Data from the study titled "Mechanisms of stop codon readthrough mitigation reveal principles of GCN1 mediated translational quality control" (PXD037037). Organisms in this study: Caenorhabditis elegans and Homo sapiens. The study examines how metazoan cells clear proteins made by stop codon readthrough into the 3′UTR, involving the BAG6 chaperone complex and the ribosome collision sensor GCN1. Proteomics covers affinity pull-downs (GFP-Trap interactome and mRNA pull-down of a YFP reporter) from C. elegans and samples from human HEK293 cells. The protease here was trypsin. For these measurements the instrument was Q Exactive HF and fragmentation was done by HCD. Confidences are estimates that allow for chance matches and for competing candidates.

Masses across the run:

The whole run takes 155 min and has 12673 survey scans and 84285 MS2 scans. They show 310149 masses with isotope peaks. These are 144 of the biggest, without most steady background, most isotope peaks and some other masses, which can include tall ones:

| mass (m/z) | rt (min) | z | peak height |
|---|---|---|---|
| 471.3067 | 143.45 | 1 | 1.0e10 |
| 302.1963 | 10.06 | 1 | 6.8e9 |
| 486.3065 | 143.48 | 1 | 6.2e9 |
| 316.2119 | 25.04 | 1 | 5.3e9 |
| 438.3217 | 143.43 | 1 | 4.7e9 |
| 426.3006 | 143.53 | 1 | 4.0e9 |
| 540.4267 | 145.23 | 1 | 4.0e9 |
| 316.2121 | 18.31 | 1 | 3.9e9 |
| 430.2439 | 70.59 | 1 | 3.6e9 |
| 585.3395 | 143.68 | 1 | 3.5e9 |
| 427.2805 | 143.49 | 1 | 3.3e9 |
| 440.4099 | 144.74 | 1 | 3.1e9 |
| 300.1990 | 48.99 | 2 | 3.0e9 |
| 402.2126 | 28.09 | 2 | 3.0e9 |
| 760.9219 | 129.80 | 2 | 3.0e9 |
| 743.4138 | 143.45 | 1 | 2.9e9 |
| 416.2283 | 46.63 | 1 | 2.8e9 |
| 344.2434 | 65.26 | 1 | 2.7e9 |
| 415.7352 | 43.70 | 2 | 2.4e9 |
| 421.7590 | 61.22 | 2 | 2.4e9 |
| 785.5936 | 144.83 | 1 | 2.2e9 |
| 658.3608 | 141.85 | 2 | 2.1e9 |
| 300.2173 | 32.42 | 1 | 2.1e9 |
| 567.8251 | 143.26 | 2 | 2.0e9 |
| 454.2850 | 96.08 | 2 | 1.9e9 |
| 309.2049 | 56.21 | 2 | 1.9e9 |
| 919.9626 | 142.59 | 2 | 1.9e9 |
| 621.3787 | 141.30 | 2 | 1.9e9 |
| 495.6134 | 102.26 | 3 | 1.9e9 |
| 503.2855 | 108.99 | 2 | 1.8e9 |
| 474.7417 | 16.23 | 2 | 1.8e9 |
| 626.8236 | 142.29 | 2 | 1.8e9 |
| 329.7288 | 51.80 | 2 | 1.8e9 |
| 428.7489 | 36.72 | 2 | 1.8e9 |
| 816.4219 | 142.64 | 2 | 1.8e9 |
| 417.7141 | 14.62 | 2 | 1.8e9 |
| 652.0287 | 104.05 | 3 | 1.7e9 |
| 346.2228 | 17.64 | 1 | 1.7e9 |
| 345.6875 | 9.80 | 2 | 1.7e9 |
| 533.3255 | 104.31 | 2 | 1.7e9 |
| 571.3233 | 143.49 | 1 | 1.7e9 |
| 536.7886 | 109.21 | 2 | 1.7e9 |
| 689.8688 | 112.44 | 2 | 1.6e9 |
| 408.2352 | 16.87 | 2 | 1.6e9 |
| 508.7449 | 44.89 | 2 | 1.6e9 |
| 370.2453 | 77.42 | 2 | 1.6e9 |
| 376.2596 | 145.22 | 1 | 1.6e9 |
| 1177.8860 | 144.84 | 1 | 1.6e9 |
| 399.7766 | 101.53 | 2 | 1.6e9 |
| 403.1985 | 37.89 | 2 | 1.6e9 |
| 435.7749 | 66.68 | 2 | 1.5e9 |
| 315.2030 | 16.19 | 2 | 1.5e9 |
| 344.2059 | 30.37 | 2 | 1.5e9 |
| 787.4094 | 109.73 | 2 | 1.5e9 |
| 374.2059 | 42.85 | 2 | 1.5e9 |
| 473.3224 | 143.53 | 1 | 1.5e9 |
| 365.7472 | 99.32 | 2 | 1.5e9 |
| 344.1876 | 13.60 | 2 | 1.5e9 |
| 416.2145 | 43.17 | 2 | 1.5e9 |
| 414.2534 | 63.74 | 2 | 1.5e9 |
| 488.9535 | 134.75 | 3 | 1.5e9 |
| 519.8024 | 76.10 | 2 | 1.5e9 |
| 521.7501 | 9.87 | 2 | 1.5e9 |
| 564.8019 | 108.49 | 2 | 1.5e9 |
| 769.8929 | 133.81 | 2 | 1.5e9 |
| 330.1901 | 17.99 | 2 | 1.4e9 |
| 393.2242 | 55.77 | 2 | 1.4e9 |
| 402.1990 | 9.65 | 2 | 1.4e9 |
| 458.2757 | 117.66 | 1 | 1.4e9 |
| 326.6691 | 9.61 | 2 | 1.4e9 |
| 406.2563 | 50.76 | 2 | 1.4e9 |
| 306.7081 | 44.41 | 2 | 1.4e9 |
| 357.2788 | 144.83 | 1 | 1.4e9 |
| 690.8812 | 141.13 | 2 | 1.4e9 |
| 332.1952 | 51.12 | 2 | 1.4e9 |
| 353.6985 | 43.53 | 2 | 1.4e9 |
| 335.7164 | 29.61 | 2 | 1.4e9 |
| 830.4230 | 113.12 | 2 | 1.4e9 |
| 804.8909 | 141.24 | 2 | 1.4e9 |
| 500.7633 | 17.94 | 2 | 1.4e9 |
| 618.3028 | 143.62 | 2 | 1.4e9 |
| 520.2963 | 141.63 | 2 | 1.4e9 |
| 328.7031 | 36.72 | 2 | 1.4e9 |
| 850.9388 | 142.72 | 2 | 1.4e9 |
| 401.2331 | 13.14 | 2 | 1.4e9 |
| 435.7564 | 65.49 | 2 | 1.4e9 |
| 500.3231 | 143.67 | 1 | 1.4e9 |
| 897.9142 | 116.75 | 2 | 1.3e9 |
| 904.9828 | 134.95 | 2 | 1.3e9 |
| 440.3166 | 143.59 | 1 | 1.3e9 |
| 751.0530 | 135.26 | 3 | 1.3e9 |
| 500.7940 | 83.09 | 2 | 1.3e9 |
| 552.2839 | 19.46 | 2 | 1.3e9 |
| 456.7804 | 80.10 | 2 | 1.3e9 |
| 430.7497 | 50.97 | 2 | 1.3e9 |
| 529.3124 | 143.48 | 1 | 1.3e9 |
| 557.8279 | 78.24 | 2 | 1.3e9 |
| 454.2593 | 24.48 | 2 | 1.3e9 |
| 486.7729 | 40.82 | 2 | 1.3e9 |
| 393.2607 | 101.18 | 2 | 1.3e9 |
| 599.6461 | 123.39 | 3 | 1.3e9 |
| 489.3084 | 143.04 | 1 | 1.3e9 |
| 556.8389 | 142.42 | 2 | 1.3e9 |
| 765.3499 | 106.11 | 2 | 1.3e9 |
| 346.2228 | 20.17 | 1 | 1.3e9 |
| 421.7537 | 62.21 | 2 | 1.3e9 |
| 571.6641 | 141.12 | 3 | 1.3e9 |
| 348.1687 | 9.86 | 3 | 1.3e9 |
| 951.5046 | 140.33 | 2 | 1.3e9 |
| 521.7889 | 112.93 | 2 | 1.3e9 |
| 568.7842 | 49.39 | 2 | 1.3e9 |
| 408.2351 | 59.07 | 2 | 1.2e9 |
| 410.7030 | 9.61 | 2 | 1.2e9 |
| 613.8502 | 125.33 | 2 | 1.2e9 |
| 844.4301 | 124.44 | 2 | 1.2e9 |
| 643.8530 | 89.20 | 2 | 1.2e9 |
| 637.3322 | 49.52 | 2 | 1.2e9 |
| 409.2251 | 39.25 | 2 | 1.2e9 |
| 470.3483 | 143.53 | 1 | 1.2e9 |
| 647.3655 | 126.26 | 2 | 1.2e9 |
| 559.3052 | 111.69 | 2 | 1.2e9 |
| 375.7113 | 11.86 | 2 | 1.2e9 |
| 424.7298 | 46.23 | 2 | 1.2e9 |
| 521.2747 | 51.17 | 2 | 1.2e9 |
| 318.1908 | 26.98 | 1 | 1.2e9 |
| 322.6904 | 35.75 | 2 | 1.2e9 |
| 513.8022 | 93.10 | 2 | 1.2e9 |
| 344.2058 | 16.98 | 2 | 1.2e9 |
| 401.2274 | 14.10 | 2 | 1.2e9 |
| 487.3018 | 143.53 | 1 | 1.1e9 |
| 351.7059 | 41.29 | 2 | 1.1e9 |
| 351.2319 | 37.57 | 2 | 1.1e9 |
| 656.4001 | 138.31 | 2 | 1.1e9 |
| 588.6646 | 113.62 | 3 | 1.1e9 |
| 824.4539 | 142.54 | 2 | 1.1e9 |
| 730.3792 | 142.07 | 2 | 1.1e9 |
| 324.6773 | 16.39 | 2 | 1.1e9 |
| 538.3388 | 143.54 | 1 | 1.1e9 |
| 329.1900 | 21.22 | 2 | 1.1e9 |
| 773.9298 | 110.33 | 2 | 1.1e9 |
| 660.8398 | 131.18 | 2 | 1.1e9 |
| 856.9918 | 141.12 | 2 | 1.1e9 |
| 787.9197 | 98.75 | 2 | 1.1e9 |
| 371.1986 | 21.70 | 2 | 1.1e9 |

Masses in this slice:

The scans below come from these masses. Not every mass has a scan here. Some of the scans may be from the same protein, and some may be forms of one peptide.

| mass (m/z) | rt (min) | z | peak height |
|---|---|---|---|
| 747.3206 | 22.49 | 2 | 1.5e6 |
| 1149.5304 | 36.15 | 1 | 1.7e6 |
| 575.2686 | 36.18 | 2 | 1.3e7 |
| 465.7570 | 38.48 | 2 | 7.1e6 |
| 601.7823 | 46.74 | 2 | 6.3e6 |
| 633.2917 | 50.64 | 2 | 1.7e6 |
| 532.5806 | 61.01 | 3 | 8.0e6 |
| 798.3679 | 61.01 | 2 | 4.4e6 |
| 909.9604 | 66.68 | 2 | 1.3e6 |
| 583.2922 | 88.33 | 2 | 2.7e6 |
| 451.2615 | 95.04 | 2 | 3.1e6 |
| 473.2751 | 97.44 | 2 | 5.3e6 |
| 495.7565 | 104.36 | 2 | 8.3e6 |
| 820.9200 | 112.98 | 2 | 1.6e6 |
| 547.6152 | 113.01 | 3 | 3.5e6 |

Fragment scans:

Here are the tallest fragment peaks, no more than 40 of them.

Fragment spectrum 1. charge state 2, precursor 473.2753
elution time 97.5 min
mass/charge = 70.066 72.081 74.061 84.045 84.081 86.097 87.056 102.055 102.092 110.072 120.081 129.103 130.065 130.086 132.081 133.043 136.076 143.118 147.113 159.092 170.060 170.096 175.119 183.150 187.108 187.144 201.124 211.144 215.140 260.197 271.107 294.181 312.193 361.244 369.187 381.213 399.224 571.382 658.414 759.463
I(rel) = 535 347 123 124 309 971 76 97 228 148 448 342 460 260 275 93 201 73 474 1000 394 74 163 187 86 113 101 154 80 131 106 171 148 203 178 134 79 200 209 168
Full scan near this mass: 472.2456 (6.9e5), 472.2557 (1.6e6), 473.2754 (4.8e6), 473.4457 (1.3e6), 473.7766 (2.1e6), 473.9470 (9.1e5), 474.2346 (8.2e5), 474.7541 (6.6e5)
Matched peaks: 159.092 is imm. W, 86.097 is imm. L/I, 70.066 is imm. P, 147.113 is y1, 129.103 is y1-H2O, 84.081 is imm. K-NH3, 130.086 is y1-NH3, 658.414 is y6, 361.244 is y3, 571.382 is y5, 183.150 is PL-CO internal, 294.181 is PLT-H2O internal, 759.463 is y7, 211.144 is PL internal, 312.193 is PLT internal, 260.197 is y2, 74.061 is imm. T, 187.144 is LT-CO internal, 215.140 is LT internal, 399.224 is TSPL internal
Best match: WTSPLTIK
Chance of being right: 99%
Next best: none

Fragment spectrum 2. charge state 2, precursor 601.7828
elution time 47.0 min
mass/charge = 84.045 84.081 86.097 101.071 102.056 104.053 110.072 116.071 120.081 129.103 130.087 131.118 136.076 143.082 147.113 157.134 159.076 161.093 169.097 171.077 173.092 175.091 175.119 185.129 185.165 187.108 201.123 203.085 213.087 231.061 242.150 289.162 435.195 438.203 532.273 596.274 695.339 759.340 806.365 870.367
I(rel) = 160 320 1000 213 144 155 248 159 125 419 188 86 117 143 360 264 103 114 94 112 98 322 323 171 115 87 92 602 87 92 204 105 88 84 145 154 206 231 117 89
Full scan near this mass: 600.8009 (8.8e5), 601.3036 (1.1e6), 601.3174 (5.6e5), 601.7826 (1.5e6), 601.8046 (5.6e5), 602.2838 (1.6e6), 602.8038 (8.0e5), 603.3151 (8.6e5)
Matched peaks: 86.097 is imm. L/I, 203.085 is b2, 129.103 is y1-H2O, 147.113 is y1, 175.091 is a2, 84.081 is imm. K-NH3, 157.134 is AI-CO internal, 759.340 is y7, 101.071 is imm. Q, 695.339 is y7-CH4SO, 242.150 is IQ internal, 130.087 is y1-NH3, 185.129 is AI internal, 84.045 is imm. Q-NH3, 104.053 is imm. M, 596.274 is y6, 532.273 is y6-CH4SO, 136.076 is imm. Y, 159.076 is GT internal, 870.367 is y8-NH3, 435.195 is y8-H2O²⁺, 438.203 is y4
Best match: MAIQYGTGSM[Oxidation]K
Chance of being right: 99%
Next best: none

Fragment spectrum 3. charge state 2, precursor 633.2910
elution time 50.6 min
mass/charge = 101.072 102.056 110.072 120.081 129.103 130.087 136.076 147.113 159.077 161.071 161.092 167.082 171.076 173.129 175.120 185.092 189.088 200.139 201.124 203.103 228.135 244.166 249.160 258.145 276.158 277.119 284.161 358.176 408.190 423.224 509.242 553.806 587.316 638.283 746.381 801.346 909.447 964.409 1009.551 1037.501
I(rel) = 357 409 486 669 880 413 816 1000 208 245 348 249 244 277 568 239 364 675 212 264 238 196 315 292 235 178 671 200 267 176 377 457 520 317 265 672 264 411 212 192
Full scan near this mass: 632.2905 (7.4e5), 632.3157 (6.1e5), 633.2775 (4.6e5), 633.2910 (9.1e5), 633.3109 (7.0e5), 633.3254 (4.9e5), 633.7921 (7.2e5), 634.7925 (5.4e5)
Matched peaks: 147.113 is y1, 129.103 is y1-H2O, 136.076 is imm. Y, 801.346 is y6, 284.161 is b3-H2O, 130.087 is y1-NH3, 964.409 is y7, 102.056 is imm. E, 509.242 is y4, 189.088 is b2, 161.092 is a2, 638.283 is y5, 408.190 is y3, 171.076 is b2-H2O
Best match: TSLYYETC[Carbamidomethyl]TK
Chance of being right: 99%
Next best: none

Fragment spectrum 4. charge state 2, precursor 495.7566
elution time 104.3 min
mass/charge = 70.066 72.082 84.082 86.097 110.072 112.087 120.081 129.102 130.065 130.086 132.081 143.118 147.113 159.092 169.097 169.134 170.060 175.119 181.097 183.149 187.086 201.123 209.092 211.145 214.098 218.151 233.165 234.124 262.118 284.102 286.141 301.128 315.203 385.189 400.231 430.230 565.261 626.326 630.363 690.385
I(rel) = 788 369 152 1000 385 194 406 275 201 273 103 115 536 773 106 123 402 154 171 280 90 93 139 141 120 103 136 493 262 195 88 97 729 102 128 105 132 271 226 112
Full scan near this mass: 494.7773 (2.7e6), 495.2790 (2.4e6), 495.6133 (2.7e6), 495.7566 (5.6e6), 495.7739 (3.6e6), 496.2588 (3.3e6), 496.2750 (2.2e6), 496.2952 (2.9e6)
Matched peaks: 86.097 is imm. L/I, 70.066 is imm. P, 159.092 is imm. W, 315.203 is y3, 147.113 is y1, 234.124 is NF-CO internal, 120.081 is imm. F, 129.102 is y1-H2O, 130.086 is y1-NH3, 262.118 is NF internal, 284.102 is b2-NH3, 84.082 is imm. K-NH3, 690.385 is y6, 169.097 is PA internal, 430.230 is y4, 218.151 is y2, 301.128 is b2, 201.123 is y2-NH3
Best match: WNFIDPAK
Chance of being right: 99%
Next best: none

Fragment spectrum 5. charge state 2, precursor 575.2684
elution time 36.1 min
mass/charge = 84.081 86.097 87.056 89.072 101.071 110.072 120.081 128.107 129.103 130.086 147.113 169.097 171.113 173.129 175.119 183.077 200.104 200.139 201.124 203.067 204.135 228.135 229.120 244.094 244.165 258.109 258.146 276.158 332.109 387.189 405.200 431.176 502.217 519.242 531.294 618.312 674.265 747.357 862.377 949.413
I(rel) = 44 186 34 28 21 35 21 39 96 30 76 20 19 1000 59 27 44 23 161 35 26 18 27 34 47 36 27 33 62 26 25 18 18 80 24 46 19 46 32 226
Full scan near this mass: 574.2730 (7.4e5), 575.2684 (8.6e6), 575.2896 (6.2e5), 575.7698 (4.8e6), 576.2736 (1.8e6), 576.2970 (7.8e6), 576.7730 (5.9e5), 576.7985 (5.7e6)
Matched peaks: 173.129 is a2, 949.413 is y8, 86.097 is imm. L/I, 201.124 is b2, 129.103 is y1-H2O, 519.242 is y4, 147.113 is y1, 332.109 is SDE internal, 618.312 is y5, 747.357 is y6, 84.081 is imm. K-NH3, 203.067 is SD internal, 244.094 is NE internal, 87.056 is imm. N, 276.158 is y2, 862.377 is y7, 130.086 is y1-NH3, 229.120 is EV internal, 258.146 is y2-H2O, 387.189 is y3-H2O, 405.200 is y3, 502.217 is y4-NH3, 431.176 is SDEV internal
Best match: SISDEVNEEK
Chance of being right: 99%
Next best: none

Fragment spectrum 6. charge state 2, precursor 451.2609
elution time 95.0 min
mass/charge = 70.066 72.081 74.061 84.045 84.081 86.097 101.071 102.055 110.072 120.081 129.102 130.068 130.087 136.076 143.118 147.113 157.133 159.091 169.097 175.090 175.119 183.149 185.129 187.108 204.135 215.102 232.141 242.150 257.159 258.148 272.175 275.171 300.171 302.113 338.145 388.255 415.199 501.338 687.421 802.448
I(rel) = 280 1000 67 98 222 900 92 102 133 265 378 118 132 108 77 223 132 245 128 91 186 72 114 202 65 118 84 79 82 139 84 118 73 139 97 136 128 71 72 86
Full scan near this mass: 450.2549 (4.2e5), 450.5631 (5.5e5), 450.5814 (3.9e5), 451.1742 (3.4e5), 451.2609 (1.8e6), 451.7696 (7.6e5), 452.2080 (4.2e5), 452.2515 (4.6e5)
Matched peaks: 72.081 is imm. V, 86.097 is imm. L/I, 129.102 is y1-H2O, 159.091 is imm. W, 147.113 is y1, 84.081 is imm. K-NH3, 187.108 is a2, 258.148 is y2-NH3, 302.113 is DW internal, 388.255 is y3, 130.087 is y1-NH3, 415.199 is DWL internal, 275.171 is y2, 215.102 is b2, 84.045 is imm. Q-NH3, 101.071 is imm. Q, 802.448 is y6, 272.175 is WL-CO internal, 257.159 is y2-H2O, 242.150 is LQ internal, 300.171 is WL internal, 687.421 is y5, 501.338 is y4
Best match: VDWLLQK
Chance of being right: 99%
Next best: none

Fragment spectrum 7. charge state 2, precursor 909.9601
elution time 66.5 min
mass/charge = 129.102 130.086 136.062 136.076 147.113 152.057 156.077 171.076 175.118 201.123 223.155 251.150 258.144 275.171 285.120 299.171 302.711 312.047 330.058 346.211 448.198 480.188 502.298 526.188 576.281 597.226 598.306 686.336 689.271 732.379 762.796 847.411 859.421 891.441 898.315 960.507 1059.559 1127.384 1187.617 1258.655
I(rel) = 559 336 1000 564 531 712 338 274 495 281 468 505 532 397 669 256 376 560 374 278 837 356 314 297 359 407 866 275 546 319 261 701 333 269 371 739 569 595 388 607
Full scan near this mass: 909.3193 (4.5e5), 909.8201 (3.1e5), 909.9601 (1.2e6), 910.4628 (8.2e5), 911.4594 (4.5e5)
Matched peaks: 960.507 is y8, 847.411 is y7, 1258.655 is y11, 1059.559 is y9, 129.102 is a2, 258.144 is b3, 147.113 is y1, 275.171 is y2, 1187.617 is y10, 130.086 is y1-NH3, 859.421 is b9, 732.379 is y6, 502.298 is y4, 299.171 is AQV internal
Best match: VGTSSEAQVIDTEQVQK
Chance of being right: 99%
Next best: none

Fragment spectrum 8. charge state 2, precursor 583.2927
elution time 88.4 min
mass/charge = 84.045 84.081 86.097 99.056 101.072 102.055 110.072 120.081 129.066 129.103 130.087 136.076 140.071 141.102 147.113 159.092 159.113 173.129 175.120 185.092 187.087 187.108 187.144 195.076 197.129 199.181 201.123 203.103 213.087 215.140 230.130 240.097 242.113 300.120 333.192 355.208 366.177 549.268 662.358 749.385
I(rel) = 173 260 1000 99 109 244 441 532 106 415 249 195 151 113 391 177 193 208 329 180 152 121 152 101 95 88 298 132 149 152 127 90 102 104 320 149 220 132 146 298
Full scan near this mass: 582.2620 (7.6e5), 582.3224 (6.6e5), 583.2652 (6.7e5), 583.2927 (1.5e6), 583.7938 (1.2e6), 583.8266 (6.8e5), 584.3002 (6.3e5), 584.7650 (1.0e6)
Matched peaks: 86.097 is imm. L/I, 129.103 is y1-H2O, 147.113 is y1, 333.192 is y2, 749.385 is y6, 84.081 is imm. K-NH3, 130.087 is y1-NH3, 102.055 is a1, 159.092 is imm. W, 84.045 is imm. E-H2O, 213.087 is b2-H2O, 662.358 is y5, 203.103 is a2, 549.268 is y4, 300.120 is b3-H2O
Best match: ETSVSLTDWK
Chance of being right: 99%
Next best: none

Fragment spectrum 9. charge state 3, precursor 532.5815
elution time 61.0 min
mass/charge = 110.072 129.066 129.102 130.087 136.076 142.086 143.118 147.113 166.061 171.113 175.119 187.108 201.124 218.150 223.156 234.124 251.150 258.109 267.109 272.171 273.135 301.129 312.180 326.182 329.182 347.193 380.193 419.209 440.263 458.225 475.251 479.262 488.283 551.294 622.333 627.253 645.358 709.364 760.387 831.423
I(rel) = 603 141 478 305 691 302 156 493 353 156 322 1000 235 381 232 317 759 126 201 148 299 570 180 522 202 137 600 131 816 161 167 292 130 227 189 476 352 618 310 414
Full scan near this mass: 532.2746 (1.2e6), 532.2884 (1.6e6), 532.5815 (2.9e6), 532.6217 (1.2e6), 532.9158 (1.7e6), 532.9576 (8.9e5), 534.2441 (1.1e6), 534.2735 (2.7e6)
Matched peaks: 136.076 is imm. Y, 709.364 is y6, 110.072 is imm. H, 301.129 is b2, 627.253 is b5, 175.119 is y1, 273.135 is a2, 551.294 is y4, 622.333 is y5
Best match: HYPNDPYSAYNVR
Chance of being right: 99%
Next best: none

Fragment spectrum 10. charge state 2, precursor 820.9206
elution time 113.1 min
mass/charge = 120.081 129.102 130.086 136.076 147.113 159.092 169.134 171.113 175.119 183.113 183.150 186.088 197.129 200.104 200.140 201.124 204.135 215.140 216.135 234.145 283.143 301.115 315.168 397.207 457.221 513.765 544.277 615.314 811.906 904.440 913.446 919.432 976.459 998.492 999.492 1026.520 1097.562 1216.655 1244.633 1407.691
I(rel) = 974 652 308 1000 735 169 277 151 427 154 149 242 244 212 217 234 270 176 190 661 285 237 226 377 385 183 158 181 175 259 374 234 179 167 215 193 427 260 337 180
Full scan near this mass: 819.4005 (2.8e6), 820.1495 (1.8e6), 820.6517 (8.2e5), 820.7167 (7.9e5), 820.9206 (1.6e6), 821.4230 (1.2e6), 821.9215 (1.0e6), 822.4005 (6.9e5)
Matched peaks: 136.076 is imm. Y, 120.081 is imm. F, 147.113 is y1, 234.145 is y2, 129.102 is y1-H2O, 1097.562 is b10, 457.221 is b8²⁺, 397.207 is y3, 913.446 is b8, 1244.633 is b11, 130.086 is y1-NH3, 1026.520 is b9, 216.135 is y2-H2O, 513.765 is b9²⁺, 615.314 is y5, 1407.691 is b12, 811.906 is precursor-H2O²⁺, 544.277 is y4
Best match: ERQDLEAALAFYSK
Chance of being right: 90%
Next best: none

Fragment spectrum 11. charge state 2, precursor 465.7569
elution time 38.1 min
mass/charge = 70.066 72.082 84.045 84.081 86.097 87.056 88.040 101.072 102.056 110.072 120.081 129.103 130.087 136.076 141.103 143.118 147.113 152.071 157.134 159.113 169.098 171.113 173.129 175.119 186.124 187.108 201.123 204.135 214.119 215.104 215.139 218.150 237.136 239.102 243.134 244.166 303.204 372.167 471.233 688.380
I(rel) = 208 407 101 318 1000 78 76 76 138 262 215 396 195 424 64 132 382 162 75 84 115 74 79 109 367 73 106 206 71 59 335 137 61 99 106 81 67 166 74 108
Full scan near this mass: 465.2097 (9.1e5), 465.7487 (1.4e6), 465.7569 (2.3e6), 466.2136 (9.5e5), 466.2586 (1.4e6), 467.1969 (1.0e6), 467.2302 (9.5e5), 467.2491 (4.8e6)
Matched peaks: 86.097 is imm. L/I, 72.082 is imm. V, 129.103 is y1-H2O, 147.113 is y1, 215.139 is a2, 84.081 is imm. K-NH3, 110.072 is imm. H, 120.081 is imm. F, 130.087 is y1-NH3, 372.167 is SFH internal, 102.056 is imm. E, 218.150 is y2, 143.118 is VA-CO internal, 688.380 is y6, 201.123 is y2-NH3, 243.134 is b2, 84.045 is imm. E-H2O, 171.113 is VA internal, 471.233 is SFHV internal, 237.136 is HV internal
Best match: LESFHVAK
Chance of being right: 90%
Next best: none

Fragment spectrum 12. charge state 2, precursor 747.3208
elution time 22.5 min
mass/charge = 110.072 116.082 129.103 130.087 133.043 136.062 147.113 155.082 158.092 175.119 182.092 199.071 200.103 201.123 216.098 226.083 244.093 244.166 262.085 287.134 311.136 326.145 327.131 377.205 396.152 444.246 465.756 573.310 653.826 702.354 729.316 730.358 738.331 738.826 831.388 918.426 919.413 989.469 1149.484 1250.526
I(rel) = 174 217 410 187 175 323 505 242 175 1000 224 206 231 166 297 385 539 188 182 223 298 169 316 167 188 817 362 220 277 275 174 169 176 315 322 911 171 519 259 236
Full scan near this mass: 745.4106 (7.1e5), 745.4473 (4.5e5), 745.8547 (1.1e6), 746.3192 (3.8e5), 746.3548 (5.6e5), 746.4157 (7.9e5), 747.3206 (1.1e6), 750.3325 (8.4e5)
Matched peaks: 175.119 is y1, 918.426 is y8, 244.093 is b2, 989.469 is y9, 226.083 is b2-H2O, 831.388 is y7, 327.131 is b3-H2O, 216.098 is a2, 702.354 is y6, 1149.484 is y10, 1250.526 is y11, 573.310 is y5, 262.085 is TC[Carbamidomethyl] internal, 133.043 is imm. C(cam), 158.092 is y1-NH3
Best match: ENTC[Carbamidomethyl]ASEENGNIR
Chance of being right: 99%
Next best: none

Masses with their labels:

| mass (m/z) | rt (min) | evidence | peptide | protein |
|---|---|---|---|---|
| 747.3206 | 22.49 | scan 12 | ENTC[Carbamidomethyl]ASEENGNIR | gly-9 |
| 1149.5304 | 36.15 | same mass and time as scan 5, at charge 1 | SISDEVNEEK | mrpl-21 |
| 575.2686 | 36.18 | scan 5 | SISDEVNEEK | mrpl-21 |
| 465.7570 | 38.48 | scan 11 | LESFHVAK | etfb-1 |
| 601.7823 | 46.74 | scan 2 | MAIQYGTGSM[Oxidation]K | asp-4 |
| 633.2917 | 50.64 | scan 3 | TSLYYETC[Carbamidomethyl]TK | mrpl-35 |
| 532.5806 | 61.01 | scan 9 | HYPNDPYSAYNVR | mrpl-35 |
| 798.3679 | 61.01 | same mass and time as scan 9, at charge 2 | HYPNDPYSAYNVR | mrpl-35 |
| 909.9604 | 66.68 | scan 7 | VGTSSEAQVIDTEQVQK | mrpl-21 |
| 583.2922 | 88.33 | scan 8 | ETSVSLTDWK | alh-6 |
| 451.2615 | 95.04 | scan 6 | VDWLLQK | SnoaL-like domain-containing protein (Q8I0Z3) |
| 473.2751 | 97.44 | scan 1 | WTSPLTIK | alh-6 |
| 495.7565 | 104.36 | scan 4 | WNFIDPAK | gly-9 |
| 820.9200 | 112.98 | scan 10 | ERQDLEAALAFYSK | alh-6 |
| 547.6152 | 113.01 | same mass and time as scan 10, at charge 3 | ERQDLEAALAFYSK | alh-6 |

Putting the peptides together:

- Scans 1, 8 and 10: 3 peptides of Multifunctional fusion protein (alh-6, G5EC31). These scans cover residues 46-59 and 541-558 of its 563 residues.
- Scans 3 and 9: 2 peptides of Large ribosomal subunit protein bL35m (mrpl-35, Q21454). These scans cover residues 83-92 and 111-123 of its 158 residues.
- Scans 4 and 12: 2 peptides of Probable N-acetylgalactosaminyltransferase 9 (gly-9, Q9U2C4). These scans cover residues 504-516 and 571-578 of its 579 residues.
- Scans 5 and 7: 2 peptides of Large ribosomal subunit protein bL21m (mrpl-21, Q6A575). These scans cover residues 27-43 and 48-57 of its 171 residues.